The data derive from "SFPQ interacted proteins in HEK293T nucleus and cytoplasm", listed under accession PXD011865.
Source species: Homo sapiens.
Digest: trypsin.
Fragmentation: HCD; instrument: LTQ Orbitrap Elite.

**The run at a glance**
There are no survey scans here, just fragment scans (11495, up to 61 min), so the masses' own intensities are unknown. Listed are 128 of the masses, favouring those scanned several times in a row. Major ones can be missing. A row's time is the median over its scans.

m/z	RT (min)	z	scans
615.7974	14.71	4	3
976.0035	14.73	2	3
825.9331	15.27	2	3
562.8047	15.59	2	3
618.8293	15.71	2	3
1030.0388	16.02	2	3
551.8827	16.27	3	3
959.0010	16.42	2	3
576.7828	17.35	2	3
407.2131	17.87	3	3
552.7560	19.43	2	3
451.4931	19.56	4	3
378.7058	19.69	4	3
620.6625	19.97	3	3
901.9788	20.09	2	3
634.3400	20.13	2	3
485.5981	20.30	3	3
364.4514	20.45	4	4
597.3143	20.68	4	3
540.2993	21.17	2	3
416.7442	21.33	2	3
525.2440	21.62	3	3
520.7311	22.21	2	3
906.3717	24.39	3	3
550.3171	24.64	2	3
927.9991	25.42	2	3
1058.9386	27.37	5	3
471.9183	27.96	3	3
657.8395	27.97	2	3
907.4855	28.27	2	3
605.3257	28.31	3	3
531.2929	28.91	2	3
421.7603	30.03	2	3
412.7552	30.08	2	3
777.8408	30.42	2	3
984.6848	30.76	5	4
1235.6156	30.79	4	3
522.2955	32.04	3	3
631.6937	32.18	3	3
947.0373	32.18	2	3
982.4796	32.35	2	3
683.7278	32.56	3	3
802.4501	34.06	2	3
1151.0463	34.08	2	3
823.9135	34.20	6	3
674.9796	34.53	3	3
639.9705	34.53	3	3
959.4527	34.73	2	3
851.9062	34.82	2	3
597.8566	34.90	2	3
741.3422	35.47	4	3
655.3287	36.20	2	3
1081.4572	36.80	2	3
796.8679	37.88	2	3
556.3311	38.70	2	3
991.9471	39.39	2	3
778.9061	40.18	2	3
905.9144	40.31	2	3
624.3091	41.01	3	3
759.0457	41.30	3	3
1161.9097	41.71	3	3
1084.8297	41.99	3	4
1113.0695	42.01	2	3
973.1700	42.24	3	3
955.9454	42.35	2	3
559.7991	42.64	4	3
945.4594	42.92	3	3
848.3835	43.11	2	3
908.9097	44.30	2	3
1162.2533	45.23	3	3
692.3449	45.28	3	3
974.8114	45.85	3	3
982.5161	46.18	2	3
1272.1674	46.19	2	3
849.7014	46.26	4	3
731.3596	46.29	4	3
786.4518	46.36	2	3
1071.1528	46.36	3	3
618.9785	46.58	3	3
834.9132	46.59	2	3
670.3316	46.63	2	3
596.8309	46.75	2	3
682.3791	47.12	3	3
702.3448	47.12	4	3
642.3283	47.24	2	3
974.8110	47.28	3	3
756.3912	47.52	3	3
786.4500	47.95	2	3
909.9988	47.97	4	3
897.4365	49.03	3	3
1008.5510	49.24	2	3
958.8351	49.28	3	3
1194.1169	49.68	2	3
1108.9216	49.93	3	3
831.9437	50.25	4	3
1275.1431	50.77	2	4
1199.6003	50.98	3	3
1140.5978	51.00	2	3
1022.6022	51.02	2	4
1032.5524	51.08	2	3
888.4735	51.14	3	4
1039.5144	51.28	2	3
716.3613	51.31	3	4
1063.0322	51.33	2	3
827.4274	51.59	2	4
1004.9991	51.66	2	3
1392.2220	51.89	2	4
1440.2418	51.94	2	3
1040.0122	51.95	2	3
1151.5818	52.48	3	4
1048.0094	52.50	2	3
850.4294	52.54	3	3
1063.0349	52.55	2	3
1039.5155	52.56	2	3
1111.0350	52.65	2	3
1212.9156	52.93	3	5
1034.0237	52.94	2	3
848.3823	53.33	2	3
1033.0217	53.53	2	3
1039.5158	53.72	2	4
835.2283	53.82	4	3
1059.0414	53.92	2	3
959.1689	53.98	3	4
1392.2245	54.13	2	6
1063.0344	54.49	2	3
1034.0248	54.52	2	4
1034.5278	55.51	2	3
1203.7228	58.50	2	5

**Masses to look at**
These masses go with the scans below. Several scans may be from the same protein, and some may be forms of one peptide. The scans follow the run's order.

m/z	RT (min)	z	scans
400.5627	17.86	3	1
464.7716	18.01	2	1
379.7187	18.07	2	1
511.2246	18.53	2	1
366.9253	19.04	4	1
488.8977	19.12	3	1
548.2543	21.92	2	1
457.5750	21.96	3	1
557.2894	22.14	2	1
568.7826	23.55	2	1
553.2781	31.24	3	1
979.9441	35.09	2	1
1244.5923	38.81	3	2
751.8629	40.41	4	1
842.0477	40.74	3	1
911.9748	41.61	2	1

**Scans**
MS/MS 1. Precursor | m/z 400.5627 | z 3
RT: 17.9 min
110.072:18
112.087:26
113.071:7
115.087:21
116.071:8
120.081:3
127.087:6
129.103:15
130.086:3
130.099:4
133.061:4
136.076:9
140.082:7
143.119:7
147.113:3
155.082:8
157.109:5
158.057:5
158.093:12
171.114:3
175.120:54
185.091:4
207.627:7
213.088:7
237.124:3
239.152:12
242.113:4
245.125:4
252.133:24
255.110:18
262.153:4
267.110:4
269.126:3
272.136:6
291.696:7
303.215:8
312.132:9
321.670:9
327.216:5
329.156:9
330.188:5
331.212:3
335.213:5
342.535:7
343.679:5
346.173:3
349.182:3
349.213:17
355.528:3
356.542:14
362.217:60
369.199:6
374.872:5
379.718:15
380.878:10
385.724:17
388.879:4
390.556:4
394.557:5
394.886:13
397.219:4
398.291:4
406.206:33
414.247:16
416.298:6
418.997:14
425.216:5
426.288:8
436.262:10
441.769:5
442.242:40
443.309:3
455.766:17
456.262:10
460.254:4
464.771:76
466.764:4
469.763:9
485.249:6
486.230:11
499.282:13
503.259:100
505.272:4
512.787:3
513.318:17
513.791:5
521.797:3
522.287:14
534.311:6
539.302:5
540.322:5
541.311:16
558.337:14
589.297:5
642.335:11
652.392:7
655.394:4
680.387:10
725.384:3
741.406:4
Suggested sequence: DRGLVRPGSSR, 0.90
Source protein: YLP motif-containing protein 1 (YLPM1, P49750)
Peak annotations: 503.259 (y5) | 464.771 (y9++) | 362.217 (y10+++) | 175.120 (y1) | 442.242 (b4) | 406.206 (y4) | 112.087 (immonium R-NH3) | 252.133 (y5++) | 255.110 (b2-NH3) | 349.213 (b6++) | 455.766 (y9-H2O++) | 513.318 (a5) | 541.311 (b5) | 414.247 (a4) | 379.718 (y7++) | 394.886 (parent-NH3+++) | 158.093 (y1-NH3) | 642.335 (y6-NH3) | 486.230 (y5-NH3) | 436.262 (y8++) | 680.387 (b6-NH3) | 456.262 (y9-NH3++) | 312.132 (b3-NH3) | 321.670 (y6-NH3++) | 469.763 (b9++) | 329.156 (b3) | 155.082 (PG internal) | 143.119 (GL-CO internal) | 272.136 (b2) | 485.249 (y5-H2O) | 534.311 (y10-NH3++) | 127.087 (PG-CO internal) | 425.216 (b4-NH3) | 327.216 (RGL internal) | 394.557 (parent-H2O+++) | 157.109 (y1-H2O) | 330.188 (y6++) | 741.406 (y7-NH3) | 262.153 (y2) | 242.113 (PGS internal) | 245.125 (y2-NH3) | 349.182 (y3) | 171.114 (GL internal)

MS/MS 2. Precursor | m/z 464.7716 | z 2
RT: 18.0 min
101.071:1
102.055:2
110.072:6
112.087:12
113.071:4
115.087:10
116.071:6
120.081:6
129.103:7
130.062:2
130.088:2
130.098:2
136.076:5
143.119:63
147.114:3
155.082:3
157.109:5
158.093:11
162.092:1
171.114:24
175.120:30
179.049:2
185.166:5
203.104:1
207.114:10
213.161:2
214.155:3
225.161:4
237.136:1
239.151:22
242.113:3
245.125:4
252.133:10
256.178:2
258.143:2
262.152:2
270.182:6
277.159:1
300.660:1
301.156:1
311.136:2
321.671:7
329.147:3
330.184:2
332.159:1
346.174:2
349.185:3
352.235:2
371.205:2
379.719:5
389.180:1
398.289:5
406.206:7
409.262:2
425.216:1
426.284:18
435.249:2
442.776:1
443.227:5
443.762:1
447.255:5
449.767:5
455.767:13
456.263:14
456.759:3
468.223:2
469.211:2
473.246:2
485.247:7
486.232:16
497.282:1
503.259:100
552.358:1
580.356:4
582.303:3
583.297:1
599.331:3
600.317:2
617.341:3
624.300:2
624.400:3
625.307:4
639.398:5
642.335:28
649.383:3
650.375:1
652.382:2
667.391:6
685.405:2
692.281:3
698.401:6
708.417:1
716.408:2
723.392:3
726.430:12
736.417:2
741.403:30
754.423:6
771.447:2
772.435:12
Relative to scan 1, the neutral mass is about 271.14 Da lighter. The peaks in common include scan 1's y1, y2, y3, y4, y5, y5++, y6++ and y7++.
Suggested sequence: GLVRPGSSR, 0.99
Source protein: YLP motif-containing protein 1 (YLPM1, P49750)
Peak annotations: 503.259 (y5) | 143.119 (a2) | 741.403 (y7-NH3) | 175.120 (y1) | 642.335 (y6-NH3) | 171.114 (b2) | 426.284 (b4) | 486.232 (y5-NH3) | 456.263 (parent-NH3++) | 455.767 (parent-H2O++) | 112.087 (immonium R-NH3) | 726.430 (a8) | 158.093 (y1-NH3) | 252.133 (y5++) | 406.206 (y4) | 485.247 (y5-H2O) | 321.671 (y6-NH3++) | 754.423 (b8) | 667.391 (b7) | 270.182 (b3) | 398.289 (a4) | 185.166 (LV-CO internal) | 639.398 (a7) | 379.719 (y7++) | 157.109 (y1-H2O) | 245.125 (y2-NH3) | 580.356 (b6) | 155.082 (PG internal) | 242.113 (PGS internal) | 329.147 (PGSS internal) | 649.383 (b7-H2O) | 349.185 (y3) | 262.152 (y2) | 736.417 (b8-H2O) | 213.161 (LV internal) | 330.184 (y6++) | 371.205 (y7-NH3++) | 256.178 (VR internal) | 389.180 (y4-NH3) | 332.159 (y3-NH3)

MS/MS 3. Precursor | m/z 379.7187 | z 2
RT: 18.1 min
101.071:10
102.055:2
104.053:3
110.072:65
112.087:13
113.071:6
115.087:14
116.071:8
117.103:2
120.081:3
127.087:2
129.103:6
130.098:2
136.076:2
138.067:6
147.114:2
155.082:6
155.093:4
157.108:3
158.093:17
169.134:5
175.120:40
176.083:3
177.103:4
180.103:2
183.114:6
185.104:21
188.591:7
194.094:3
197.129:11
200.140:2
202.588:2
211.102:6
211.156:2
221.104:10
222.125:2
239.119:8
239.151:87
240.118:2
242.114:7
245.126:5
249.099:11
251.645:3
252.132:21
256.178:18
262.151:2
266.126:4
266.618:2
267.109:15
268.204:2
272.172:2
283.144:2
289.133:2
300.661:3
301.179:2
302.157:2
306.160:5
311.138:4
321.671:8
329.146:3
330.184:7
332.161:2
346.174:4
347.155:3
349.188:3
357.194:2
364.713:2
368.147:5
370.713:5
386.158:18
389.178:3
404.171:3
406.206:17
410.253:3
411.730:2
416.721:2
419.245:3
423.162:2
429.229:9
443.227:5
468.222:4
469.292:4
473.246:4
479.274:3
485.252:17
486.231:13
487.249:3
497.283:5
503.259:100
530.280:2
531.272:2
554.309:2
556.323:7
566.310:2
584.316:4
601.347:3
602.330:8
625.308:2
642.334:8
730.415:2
Relative to scan 2, the neutral mass is about 170.11 Da lighter. Recurring here: that scan's y1, y2, y3, y4, y5, y5++ and y6++. Shifted by that mass: that scan's b4 to 256.178 (b2 here), b6 to 410.253 (b4 here), b7 to 497.283 (b5 here), b8 to 584.316 (b6 here).
Suggested sequence: VRPGSSR, 0.99
Source protein: YLP motif-containing protein 1 (YLPM1, P49750)
Peak annotations: 503.259 (y5) | 239.151 (b2-NH3) | 175.120 (y1) | 252.132 (y5++) | 256.178 (b2) | 158.093 (y1-NH3) | 485.252 (y5-H2O) | 406.206 (y4) | 112.087 (immonium R-NH3) | 486.231 (y5-NH3) | 321.671 (y6-NH3++) | 642.334 (y6-NH3) | 242.114 (PGS internal) | 556.323 (a6) | 330.184 (y6++) | 155.082 (PG internal) | 245.126 (y2-NH3) | 370.713 (parent-H2O++) | 497.283 (b5) | 584.316 (b6) | 469.292 (a5) | 389.178 (y4-NH3) | 157.108 (y1-H2O) | 349.188 (y3) | 410.253 (b4) | 329.146 (PGSS internal) | 479.274 (b5-H2O) | 262.151 (y2) | 332.161 (y3-NH3) | 127.087 (PG-CO internal) | 566.310 (b6-H2O)

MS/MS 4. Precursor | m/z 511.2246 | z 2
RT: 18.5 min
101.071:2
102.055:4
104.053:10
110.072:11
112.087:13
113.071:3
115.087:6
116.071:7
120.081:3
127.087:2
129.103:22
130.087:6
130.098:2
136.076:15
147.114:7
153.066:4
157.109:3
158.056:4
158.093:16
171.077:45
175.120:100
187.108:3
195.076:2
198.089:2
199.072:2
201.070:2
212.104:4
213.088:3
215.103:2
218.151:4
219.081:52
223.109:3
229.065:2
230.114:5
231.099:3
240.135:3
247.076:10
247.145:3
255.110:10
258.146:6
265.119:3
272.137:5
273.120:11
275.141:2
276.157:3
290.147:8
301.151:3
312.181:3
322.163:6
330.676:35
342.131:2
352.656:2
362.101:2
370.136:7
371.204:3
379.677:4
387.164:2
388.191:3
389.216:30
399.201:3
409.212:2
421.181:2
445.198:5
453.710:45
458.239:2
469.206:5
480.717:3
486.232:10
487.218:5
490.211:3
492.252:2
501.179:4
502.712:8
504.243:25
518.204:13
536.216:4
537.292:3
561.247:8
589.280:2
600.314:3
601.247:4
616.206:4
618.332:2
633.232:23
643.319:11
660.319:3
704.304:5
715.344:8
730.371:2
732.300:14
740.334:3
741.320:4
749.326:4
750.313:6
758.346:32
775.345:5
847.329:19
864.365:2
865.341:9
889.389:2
Suggested sequence: DMDRDVDR, 0.99
Source protein: YLP motif-containing protein 1 (YLPM1, P49750)
Peak annotations: 175.120 (y1) | 219.081 (a2) | 453.710 (y7++) | 330.676 (y5++) | 758.346 (y6-NH3) | 389.216 (y3) | 504.243 (y4) | 633.232 (b5) | 847.329 (b7) | 158.093 (y1-NH3) | 732.300 (b6) | 112.087 (immonium R-NH3) | 518.204 (b4) | 273.120 (y2-NH3) | 643.319 (y5-NH3) | 247.076 (b2) | 104.053 (immonium M) | 486.232 (y4-H2O) | 290.147 (y2) | 502.712 (parent-NH3++) | 322.163 (y5-NH3++) | 704.304 (a6) | 445.198 (y7-NH3++) | 272.137 (y2-H2O) | 487.218 (y4-NH3) | 616.206 (b5-NH3) | 501.179 (b4-NH3) | 379.677 (y6-NH3++) | 388.191 (y6++) | 187.108 (DV-CO internal) | 157.109 (y1-H2O) | 490.211 (a4) | 371.204 (y3-H2O) | 362.101 (b3) | 387.164 (DRD internal) | 215.103 (DV internal) | 229.065 (b2-H2O) | 889.389 (y7-NH3)

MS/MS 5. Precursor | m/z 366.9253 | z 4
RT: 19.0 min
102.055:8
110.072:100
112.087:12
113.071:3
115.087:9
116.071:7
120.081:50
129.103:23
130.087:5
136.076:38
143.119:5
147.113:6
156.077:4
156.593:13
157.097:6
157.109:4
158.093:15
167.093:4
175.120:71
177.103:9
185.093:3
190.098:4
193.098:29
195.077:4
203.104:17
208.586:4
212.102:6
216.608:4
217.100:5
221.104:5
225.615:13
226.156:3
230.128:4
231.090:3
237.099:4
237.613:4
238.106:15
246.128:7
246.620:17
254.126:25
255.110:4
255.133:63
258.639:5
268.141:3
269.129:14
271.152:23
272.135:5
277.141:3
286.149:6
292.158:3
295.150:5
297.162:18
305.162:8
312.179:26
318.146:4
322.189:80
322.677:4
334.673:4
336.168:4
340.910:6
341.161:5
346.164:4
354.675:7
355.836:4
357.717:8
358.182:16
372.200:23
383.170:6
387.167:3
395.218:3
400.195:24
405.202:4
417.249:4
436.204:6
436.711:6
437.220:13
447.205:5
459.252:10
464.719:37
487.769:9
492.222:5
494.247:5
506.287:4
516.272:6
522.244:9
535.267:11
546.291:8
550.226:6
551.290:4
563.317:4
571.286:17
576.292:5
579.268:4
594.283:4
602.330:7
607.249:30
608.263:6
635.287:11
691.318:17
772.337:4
Suggested sequence: NREHGYDRDFR, 0.99
Source protein: YLP motif-containing protein 1 (YLPM1, P49750)
Peak annotations: 110.072 (immonium H) | 322.189 (y2) | 175.120 (y1) | 120.081 (immonium F) | 136.076 (immonium Y) | 464.719 (y7++) | 254.126 (b2-NH3) | 400.195 (b3) | 271.152 (b2) | 372.200 (a3) | 297.162 (y4++) | 691.318 (y5-NH3) | 158.093 (y1-NH3) | 269.129 (b4++) | 437.220 (y3) | 112.087 (immonium R-NH3) | 102.055 (immonium E) | 305.162 (y2-NH3) | 354.675 (y5++) | 383.170 (b3-NH3) | 550.226 (YDRD internal) | 436.204 (y6++) | 272.135 (DR internal) | 492.222 (GYDR internal) | 576.292 (y4-NH3) | 355.836 (y8+++) | 157.109 (y1-H2O) | 346.164 (y5-NH3++) | 594.283 (b5) | 387.167 (DRD internal)

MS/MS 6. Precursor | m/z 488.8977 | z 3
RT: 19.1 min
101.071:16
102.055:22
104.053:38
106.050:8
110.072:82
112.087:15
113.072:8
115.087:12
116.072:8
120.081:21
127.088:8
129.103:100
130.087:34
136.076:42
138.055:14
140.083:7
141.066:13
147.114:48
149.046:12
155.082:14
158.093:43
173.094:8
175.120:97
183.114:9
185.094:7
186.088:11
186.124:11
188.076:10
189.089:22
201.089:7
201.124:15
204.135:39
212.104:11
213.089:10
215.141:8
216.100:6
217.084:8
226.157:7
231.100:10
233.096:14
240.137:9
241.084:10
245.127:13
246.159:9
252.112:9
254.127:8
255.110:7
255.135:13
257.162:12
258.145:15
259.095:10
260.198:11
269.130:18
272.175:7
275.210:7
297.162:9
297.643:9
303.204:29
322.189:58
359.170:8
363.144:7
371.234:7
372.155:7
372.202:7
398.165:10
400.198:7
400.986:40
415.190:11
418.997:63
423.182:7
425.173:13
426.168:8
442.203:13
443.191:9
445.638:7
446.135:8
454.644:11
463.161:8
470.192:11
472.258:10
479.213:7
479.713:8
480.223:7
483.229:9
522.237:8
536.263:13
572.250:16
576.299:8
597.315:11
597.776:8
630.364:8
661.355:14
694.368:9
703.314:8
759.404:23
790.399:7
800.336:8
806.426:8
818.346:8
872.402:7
Same neutral mass as scan 5, in a different charge state and at about the same time. Shared peaks include that scan's b3, b4++, y1, y2 and y4++.
Suggested sequence: NREHGYDRDFR, 0.98
Source protein: YLP motif-containing protein 1 (YLPM1, P49750)
Peak annotations: 175.120 (y1) | 110.072 (immonium H) | 322.189 (y2) | 158.093 (y1-NH3) | 136.076 (immonium Y) | 102.055 (immonium E) | 120.081 (immonium F) | 269.130 (b4++) | 572.250 (b9++) | 112.087 (immonium R-NH3) | 297.162 (y4++) | 483.229 (parent-NH3+++) | 297.643 (b5++) | 254.127 (b2-NH3) | 597.776 (y9++) | 576.299 (y4-NH3) | 400.198 (b3) | 372.202 (a3)

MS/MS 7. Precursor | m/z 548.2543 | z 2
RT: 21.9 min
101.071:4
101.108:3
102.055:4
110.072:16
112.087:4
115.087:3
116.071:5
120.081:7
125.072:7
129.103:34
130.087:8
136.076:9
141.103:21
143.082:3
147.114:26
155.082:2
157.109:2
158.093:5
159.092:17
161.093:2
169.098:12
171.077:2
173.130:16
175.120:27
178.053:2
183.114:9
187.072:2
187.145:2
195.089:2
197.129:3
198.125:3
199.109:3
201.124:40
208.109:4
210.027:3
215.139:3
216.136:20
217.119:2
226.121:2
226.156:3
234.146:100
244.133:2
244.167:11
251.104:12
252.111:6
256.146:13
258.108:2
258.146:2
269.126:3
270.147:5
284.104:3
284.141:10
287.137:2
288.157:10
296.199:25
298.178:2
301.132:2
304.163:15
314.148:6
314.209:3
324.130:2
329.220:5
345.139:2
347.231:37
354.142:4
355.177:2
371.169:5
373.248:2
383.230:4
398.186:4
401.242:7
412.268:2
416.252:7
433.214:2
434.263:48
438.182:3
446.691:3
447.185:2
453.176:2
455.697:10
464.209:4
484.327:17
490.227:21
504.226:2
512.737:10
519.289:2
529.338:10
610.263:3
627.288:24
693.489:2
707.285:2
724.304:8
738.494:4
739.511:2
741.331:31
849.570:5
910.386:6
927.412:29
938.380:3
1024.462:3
Suggested sequence: APWNHGEER, 0.99
Source protein: YLP motif-containing protein 1 (YLPM1, P49750)
Peak annotations: 741.331 (y6) | 927.412 (y7) | 175.120 (y1) | 627.288 (y5) | 490.227 (y4) | 141.103 (a2) | 159.092 (immonium W) | 110.072 (immonium H) | 304.163 (y2) | 169.098 (b2) | 455.697 (y7-NH3++) | 512.737 (y8++) | 724.304 (y6-NH3) | 910.386 (y7-NH3) | 314.148 (y5++) | 371.169 (y6++) | 158.093 (y1-NH3) | 102.055 (immonium E) | 464.209 (y7++) | 398.186 (PWN internal) | 112.087 (immonium R-NH3) | 1024.462 (y8) | 610.263 (y5-NH3) | 355.177 (b3) | 504.226 (y8-NH3++) | 157.109 (y1-H2O) | 287.137 (y2-NH3) | 324.130 (HGE internal) | 453.176 (HGEE internal)

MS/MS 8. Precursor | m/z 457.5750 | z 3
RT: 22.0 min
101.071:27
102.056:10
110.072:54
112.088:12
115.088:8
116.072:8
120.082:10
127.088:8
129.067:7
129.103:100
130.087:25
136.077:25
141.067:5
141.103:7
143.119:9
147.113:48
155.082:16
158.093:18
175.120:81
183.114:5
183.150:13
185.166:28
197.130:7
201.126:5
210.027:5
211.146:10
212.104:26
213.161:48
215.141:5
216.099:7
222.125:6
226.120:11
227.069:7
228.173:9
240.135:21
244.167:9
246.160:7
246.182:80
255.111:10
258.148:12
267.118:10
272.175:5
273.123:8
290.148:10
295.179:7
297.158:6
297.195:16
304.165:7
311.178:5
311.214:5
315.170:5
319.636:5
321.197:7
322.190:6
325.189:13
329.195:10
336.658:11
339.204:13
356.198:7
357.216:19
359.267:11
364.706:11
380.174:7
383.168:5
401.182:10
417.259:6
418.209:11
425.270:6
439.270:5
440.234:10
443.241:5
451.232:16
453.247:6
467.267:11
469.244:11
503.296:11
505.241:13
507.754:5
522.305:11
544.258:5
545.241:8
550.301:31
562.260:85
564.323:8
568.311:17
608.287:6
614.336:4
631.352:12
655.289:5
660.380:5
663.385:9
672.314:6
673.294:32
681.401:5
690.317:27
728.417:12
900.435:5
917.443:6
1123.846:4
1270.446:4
Suggested sequence: EKVPGGLQGSQDR, 0.99
Source protein: YLP motif-containing protein 1 (YLPM1, P49750)
Peak annotations: 562.260 (y5) | 175.120 (y1) | 673.294 (y6-NH3) | 550.301 (b6-H2O) | 690.317 (y6) | 101.071 (immonium Q) | 212.104 (PGG internal) | 240.135 (b2-H2O) | 357.216 (b3) | 158.093 (y1-NH3) | 568.311 (b6) | 505.241 (y4) | 325.189 (PGGL internal) | 339.204 (b3-H2O) | 258.148 (b2) | 112.088 (immonium R-NH3) | 418.209 (y3) | 336.658 (y6-H2O++) | 102.056 (a1) | 401.182 (y3-NH3) | 290.148 (y2) | 663.385 (b7-H2O) | 273.123 (y2-NH3) | 545.241 (y5-NH3) | 356.198 (GGLQ internal) | 672.314 (y6-H2O) | 917.443 (y9) | 453.247 (PGGLQ internal) | 681.401 (b7) | 507.754 (y10++) | 544.258 (y5-H2O) | 900.435 (y9-NH3)

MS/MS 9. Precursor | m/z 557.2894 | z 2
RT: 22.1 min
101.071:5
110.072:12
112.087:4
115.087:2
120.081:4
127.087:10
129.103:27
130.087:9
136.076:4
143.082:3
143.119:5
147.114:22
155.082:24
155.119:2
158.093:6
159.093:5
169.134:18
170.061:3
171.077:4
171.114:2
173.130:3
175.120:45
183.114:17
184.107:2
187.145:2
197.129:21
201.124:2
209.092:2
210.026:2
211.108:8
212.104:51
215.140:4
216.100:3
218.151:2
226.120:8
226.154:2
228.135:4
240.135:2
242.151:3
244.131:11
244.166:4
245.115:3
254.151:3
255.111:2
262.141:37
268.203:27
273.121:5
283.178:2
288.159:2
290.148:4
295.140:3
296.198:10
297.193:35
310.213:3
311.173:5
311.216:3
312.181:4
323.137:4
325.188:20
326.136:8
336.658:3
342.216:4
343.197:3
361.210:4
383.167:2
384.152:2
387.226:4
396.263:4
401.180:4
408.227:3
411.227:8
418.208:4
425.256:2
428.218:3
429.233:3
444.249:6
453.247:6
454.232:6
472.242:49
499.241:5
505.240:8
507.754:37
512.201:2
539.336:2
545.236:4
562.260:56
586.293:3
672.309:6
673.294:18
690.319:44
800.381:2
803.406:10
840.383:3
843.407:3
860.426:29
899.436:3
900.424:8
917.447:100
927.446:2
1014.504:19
Compared with scan 8, this peptide measures about 257.14 Da lighter. The peaks in common include scan 8's y1, y2, y3, y4, y5, y6, y9 and y10++. Moved by the same mass: that scan's b6 to 311.173 (b4 here).
Suggested sequence: VPGGLQGSQDR, 0.99
Source protein: YLP motif-containing protein 1 (YLPM1, P49750)
Peak annotations: 917.447 (y9) | 562.260 (y5) | 212.104 (PGG internal) | 175.120 (y1) | 690.319 (y6) | 507.754 (y10++) | 860.426 (y8) | 155.082 (PG internal) | 197.129 (b2) | 325.188 (PGGL internal) | 1014.504 (y10) | 169.134 (a2) | 673.294 (y6-NH3) | 127.087 (PG-CO internal) | 803.406 (y7) | 900.424 (y9-NH3) | 505.240 (y4) | 672.309 (y6-H2O) | 453.247 (PGGLQ internal) | 158.093 (y1-NH3) | 101.071 (immonium Q) | 273.121 (y2-NH3) | 311.173 (b4) | 499.241 (y10-NH3++) | 143.119 (GL-CO internal) | 290.148 (y2) | 545.236 (y5-NH3) | 401.180 (y3-NH3) | 418.208 (y3) | 228.135 (GGL internal) | 112.087 (immonium R-NH3) | 254.151 (b3) | 899.436 (y9-H2O) | 242.151 (LQ internal) | 336.658 (y6-H2O++) | 843.407 (y8-NH3) | 216.100 (SQ internal) | 283.178 (a4) | 226.154 (a3) | 171.114 (GL internal)

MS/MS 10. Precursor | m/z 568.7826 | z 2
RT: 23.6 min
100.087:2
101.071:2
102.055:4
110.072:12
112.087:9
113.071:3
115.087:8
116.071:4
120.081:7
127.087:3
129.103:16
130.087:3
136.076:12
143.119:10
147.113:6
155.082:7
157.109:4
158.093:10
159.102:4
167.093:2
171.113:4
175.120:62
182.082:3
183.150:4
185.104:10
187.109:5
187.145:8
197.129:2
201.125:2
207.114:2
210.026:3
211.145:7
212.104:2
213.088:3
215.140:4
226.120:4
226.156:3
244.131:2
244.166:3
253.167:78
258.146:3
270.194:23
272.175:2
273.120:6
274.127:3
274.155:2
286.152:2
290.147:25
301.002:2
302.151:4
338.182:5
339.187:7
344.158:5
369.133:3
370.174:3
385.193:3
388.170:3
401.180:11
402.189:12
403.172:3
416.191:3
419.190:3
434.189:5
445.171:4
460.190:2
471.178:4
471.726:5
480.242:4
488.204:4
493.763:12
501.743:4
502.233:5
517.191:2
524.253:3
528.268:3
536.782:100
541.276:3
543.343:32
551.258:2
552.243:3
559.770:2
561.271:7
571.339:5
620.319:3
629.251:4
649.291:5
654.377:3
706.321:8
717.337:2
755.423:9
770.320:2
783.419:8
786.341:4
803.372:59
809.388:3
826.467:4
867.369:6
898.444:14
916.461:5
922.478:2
Suggested sequence: LRPGFM[Oxidation]EDR, 0.99
Source protein: DBIRD complex subunit ZNF326 (ZNF326, Q5BKZ1)
Peak annotations: 536.782 (parent-CH4SO++) | 253.167 (b2-NH3) | 175.120 (y1) | 803.372 (y7-CH4SO) | 543.343 (a5) | 290.147 (y2) | 270.194 (b2) | 898.444 (b8-CH4SO) | 402.189 (y7-CH4SO++) | 401.180 (y3-H2O) | 158.093 (y1-NH3) | 112.087 (immonium R-NH3) | 783.419 (b7-CH4SO) | 706.321 (y6-CH4SO) | 120.081 (immonium F) | 273.120 (y2-NH3) | 867.369 (y7) | 571.339 (b5) | 434.189 (y7++) | 157.109 (y1-H2O) | 302.151 (PGF internal) | 102.055 (immonium E) | 654.377 (b6-CH4SO) | 419.190 (y3) | 770.320 (y6)

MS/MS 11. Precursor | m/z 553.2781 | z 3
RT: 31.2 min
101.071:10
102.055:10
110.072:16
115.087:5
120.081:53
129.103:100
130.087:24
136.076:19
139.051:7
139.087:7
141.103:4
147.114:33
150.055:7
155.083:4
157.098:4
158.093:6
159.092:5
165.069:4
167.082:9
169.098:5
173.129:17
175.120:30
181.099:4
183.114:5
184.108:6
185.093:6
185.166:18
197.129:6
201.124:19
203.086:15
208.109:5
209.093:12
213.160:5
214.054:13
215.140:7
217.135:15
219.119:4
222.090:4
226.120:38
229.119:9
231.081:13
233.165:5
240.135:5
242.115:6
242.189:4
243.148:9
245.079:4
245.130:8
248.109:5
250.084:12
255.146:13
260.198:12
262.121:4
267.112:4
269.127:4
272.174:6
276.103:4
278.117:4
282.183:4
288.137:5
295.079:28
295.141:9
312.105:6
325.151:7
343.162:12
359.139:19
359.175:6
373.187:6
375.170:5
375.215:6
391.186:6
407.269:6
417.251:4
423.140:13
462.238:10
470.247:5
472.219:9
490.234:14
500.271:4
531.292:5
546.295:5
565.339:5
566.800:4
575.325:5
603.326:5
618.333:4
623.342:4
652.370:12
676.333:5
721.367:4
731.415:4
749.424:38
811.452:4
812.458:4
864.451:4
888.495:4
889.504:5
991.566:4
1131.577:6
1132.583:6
Suggested sequence: M[Oxidation]M[Oxidation]QPFNKPSGTFIK, 0.99
Source protein: DBIRD complex subunit ZNF326 (ZNF326, Q5BKZ1)
Peak annotations: 129.103 (y1-H2O) | 120.081 (immonium F) | 749.424 (y7) | 147.114 (y1) | 295.079 (b2) | 130.087 (y1-NH3) | 359.139 (b3-CH4SO) | 490.234 (PSGTF internal) | 231.081 (b2-CH4SO) | 423.140 (b3) | 260.198 (y2) | 652.370 (y6) | 343.162 (PSGT internal) | 101.071 (immonium Q) | 375.215 (y7++) | 359.175 (PFN internal) | 407.269 (y3) | 373.187 (QPF internal) | 242.115 (PSG internal) | 565.339 (y5) | 991.566 (y9) | 731.415 (y7-H2O) | 242.189 (y2-H2O)

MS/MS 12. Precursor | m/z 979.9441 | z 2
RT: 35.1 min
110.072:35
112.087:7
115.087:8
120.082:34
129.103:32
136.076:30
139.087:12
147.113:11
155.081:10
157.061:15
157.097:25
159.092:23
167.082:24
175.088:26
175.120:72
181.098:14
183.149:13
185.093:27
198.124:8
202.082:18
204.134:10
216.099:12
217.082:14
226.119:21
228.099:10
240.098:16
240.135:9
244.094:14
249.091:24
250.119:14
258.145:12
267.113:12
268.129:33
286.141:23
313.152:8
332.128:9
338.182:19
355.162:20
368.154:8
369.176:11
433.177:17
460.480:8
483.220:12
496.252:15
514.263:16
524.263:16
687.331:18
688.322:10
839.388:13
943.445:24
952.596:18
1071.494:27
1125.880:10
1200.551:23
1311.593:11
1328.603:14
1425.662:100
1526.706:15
Suggested sequence: PSTM[Oxidation]TPQEQQQYWYR, 0.99
Source protein: YLP motif-containing protein 1 (YLPM1, P49750)
Peak annotations: 1425.662 (y10) | 175.120 (y1) | 268.129 (b3-H2O) | 136.076 (immonium Y) | 185.093 (b2) | 1071.494 (y7) | 157.097 (a2) | 943.445 (y6) | 167.082 (b2-H2O) | 249.091 (TM[Oxidation] internal) | 286.141 (b3) | 1200.551 (y8) | 159.092 (immonium W) | 226.119 (PQ internal) | 355.162 (PQE internal) | 338.182 (y2) | 687.331 (y4) | 433.177 (b4) | 524.263 (y3) | 1526.706 (y11) | 1328.603 (y9) | 258.145 (a3) | 483.220 (PQEQ internal) | 1311.593 (y9-NH3) | 369.176 (b4-CH4SO) | 198.124 (PQ-CO internal) | 112.087 (immonium R-NH3)

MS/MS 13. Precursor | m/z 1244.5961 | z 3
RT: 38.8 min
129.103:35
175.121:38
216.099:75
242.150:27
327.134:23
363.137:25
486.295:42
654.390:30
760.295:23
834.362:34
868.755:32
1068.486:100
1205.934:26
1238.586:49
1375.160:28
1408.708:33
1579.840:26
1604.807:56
Suggested sequence: TGGM[Oxidation]EGGTAVATSSLTADNDFKPVGIGLPHSENNQDK, 0.60; else anything else, 0.40
Source protein: YLP motif-containing protein 1 (YLPM1, P49750), if the peptide is right
Peak annotations: 1068.486 (y9) | 216.099 (b3) | 1604.807 (y15) | 1238.586 (y11) | 129.103 (y1-H2O) | 834.362 (y7) | 1408.708 (y13) | 242.150 (AVA internal) | 363.137 (b4) | 760.295 (b9-H2O)

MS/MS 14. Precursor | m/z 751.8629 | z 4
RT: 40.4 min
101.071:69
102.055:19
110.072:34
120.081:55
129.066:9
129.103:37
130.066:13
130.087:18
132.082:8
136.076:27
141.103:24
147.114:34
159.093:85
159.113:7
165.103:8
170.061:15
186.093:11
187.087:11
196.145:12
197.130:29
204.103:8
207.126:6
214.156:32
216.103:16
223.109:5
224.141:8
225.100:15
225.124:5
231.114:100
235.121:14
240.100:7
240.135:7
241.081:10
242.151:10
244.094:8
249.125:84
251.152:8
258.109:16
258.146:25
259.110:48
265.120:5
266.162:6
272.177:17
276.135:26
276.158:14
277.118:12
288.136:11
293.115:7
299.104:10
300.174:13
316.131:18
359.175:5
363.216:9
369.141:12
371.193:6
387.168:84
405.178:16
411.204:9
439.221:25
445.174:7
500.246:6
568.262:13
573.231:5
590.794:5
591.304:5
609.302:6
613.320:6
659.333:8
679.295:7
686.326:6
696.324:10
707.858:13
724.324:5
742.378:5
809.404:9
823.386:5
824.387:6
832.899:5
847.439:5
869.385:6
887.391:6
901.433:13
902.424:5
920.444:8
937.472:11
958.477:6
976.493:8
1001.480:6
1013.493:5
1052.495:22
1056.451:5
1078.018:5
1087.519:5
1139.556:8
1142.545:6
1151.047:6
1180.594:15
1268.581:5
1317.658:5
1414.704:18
Suggested sequence: EFQLWEEQLHSYPHKDQLQEYEK, 0.99
Source protein: YLP motif-containing protein 1 (YLPM1, P49750)
Peak annotations: 159.093 (immonium W) | 387.168 (b3-H2O) | 249.125 (a2) | 101.071 (immonium Q) | 120.081 (immonium F) | 259.110 (b2-H2O) | 129.103 (y1-H2O) | 147.114 (y1) | 110.072 (immonium H) | 214.156 (QL-CO internal) | 136.076 (immonium Y) | 276.135 (FQ internal) | 258.146 (y2-H2O) | 439.221 (y3) | 1052.495 (y8) | 102.055 (a1) | 130.087 (y1-NH3) | 1414.704 (y11) | 316.131 (WE internal) | 272.177 (LW-CO internal) | 405.178 (b3) | 258.109 (EQ internal) | 225.100 (HS internal) | 1180.594 (y9) | 276.158 (y2) | 235.121 (PH internal) | 300.174 (LW internal) | 901.433 (y14++) | 707.858 (y11++) | 568.262 (y4) | 130.066 (y2-NH3++) | 277.118 (b2) | 937.472 (y7) | 288.136 (WE-CO internal) | 242.151 (QL internal) | 696.324 (y5) | 809.404 (y6) | 363.216 (PHK internal) | 659.333 (y10++) | 251.152 (LH internal) | 244.094 (DQ internal) | 920.444 (y7-NH3) | 240.100 (EQ-H2O internal) | 445.174 (WEE internal) | 293.115 (EY internal) | 679.295 (y5-NH3) | 266.162 (HK internal) | 1142.545 (y18-NH3++) | 1151.047 (y18++) | 371.193 (EQL internal) | 207.126 (PH-CO internal) | 500.246 (b4-H2O) | 824.387 (y13-NH3++) | 686.326 (b5-H2O) | 1078.018 (y17-NH3++) | 265.120 (EY-CO internal) | 590.794 (y9++) | 1013.493 (y16-NH3++) | 1317.658 (y10) | 573.231 (WEEQ internal) | 832.899 (y13++)

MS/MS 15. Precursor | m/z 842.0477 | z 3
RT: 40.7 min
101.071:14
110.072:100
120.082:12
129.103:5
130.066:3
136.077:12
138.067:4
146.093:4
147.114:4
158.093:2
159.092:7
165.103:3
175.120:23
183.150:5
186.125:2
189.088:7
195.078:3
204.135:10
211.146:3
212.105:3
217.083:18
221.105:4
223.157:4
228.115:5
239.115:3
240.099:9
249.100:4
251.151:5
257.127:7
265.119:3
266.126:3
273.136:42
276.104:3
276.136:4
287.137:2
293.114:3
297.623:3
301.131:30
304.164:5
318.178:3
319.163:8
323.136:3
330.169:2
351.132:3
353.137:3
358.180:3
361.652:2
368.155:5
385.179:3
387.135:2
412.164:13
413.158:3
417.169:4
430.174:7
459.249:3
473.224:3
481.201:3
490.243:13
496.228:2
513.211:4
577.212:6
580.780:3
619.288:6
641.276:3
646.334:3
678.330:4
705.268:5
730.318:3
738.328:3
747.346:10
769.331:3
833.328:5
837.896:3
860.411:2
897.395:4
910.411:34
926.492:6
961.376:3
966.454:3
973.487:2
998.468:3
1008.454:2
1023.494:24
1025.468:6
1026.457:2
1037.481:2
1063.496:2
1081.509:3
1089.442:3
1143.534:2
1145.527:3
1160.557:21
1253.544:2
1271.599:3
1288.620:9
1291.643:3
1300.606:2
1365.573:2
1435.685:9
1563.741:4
Suggested sequence: HYEM[Oxidation]QQQQFQHLYQEWER, 0.99
Source protein: YLP motif-containing protein 1 (YLPM1, P49750)
Peak annotations: 110.072 (immonium H) | 273.136 (a2) | 910.411 (y6) | 301.131 (b2) | 1023.494 (y7) | 175.120 (y1) | 1160.557 (y8) | 101.071 (immonium Q) | 490.243 (y3) | 412.164 (b3-H2O) | 120.082 (immonium F) | 136.077 (immonium Y) | 747.346 (y5) | 1435.685 (y10) | 1288.620 (y9) | 257.127 (QQ internal) | 430.174 (b3) | 159.092 (immonium W) | 619.288 (y4) | 577.212 (b4) | 705.268 (b5) | 251.151 (HL internal) | 833.328 (b6) | 304.164 (y2) | 1563.741 (y11) | 513.211 (b4-CH4SO) | 223.157 (HL-CO internal) | 417.169 (b6++) | 276.136 (QF internal) | 897.395 (b7-CH4SO) | 641.276 (b5-CH4SO) | 293.114 (YE internal) | 481.201 (b7++) | 769.331 (b6-CH4SO) | 1089.442 (b8) | 1271.599 (y9-NH3) | 276.104 (M[Oxidation]Q internal) | 266.126 (QH internal) | 353.137 (b5++) | 580.780 (y8++) | 265.119 (YE-CO internal) | 837.896 (y12-NH3++) | 730.318 (y5-NH3) | 1143.534 (y8-NH3) | 287.137 (y2-NH3) | 158.093 (y1-NH3)

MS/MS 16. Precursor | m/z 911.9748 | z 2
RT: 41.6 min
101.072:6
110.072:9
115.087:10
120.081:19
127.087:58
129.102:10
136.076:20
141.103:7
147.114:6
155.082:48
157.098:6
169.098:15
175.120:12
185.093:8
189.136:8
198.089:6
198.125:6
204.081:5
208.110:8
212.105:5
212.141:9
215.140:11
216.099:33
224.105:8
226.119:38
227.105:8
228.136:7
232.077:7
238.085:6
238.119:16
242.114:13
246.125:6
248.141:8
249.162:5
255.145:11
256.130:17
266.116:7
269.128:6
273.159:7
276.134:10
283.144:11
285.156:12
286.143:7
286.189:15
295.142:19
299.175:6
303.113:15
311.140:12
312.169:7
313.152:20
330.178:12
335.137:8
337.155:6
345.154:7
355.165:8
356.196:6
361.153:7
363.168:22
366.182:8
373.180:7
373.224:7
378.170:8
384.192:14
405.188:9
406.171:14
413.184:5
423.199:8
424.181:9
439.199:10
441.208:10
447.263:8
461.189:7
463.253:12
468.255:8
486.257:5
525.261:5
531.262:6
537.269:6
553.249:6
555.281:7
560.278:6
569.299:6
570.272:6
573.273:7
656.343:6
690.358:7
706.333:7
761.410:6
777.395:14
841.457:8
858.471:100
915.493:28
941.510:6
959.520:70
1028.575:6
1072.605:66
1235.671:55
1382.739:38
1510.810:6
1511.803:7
Suggested sequence: GPASQFYITPSTSLSPR[Methyl], 0.85; else anything else, 0.15
Source protein: YLP motif-containing protein 1 (YLPM1, P49750)
Peak annotations: 858.471 (y8) | 959.520 (y9) | 1072.605 (y10) | 127.087 (a2) | 1235.671 (y11) | 155.082 (b2) | 226.119 (b3) | 1382.739 (y12) | 216.099 (SQ internal) | 363.168 (SQF internal) | 313.152 (b4) | 136.076 (immonium Y) | 120.081 (immonium F) | 295.142 (b4-H2O) | 256.130 (PAS internal) | 238.119 (PAS-H2O internal) | 169.098 (PA internal) | 286.189 (y2) | 384.192 (PASQ internal) | 311.140 (FY internal) | 285.156 (a4) | 283.144 (FY-CO internal) | 215.140 (IT internal) | 276.134 (QF internal) | 441.208 (b5) | 439.199 (QFY internal) | 424.181 (b5-NH3) | 189.136 (y1) | 208.110 (b3-H2O) | 185.093 (PS internal) | 423.199 (b5-H2O) | 248.141 (QF-CO internal) | 345.154 (SQF-H2O internal) | 373.224 (y3) | 1511.803 (y13 isotope) | 141.103 (PA-CO internal) | 286.143 (TPS internal) | 198.125 (a3) | 570.272 (b6-H2O) | 157.098 (PS-CO internal) | 356.196 (y3-NH3) | 198.089 (SQ-H2O internal) | 941.510 (y9-H2O) | 1510.810 (y13) | 101.072 (immonium Q) | 531.262 (PASQF internal) | 486.257 (PSTSL internal)

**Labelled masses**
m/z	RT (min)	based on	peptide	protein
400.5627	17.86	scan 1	DRGLVRPGSSR	YLPM1
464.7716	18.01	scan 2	GLVRPGSSR	YLPM1
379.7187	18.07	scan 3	VRPGSSR	YLPM1
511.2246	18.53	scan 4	DMDRDVDR	YLPM1
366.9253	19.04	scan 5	NREHGYDRDFR	YLPM1
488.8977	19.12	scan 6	NREHGYDRDFR	YLPM1
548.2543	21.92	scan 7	APWNHGEER	YLPM1
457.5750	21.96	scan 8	EKVPGGLQGSQDR	YLPM1
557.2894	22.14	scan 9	VPGGLQGSQDR	YLPM1
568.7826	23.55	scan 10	LRPGFM[Oxidation]EDR	ZNF326
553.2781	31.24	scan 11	M[Oxidation]M[Oxidation]QPFNKPSGTFIK	ZNF326
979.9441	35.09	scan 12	PSTM[Oxidation]TPQEQQQYWYR	YLPM1
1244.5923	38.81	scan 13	TGGM[Oxidation]EGGTAVATSSLTADNDFKPVGIGLPHSENNQDK (uncertain)	YLPM1, if the peptide is right
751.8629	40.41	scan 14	EFQLWEEQLHSYPHKDQLQEYEK	YLPM1
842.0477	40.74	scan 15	HYEM[Oxidation]QQQQFQHLYQEWER	YLPM1
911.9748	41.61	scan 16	GPASQFYITPSTSLSPR[Methyl]	YLPM1

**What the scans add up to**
- Scans 1, 2, 3, 4, 5, 6, 7, 8, 9, 12, 14, 15 and 16: 12 peptides of YLP motif-containing protein 1 (YLPM1, P49750). These scans cover residues 285-299, 440-480, 815-831, 1080-1103, 1191-1199, 1285-1292 and 1356-1366 of its 2146 residues. Scan 13 may belong here too.
- Scans 10 and 11: 2 peptides of DBIRD complex subunit ZNF326 (ZNF326, Q5BKZ1). These scans cover residues 141-149 and 241-254 of its 582 residues.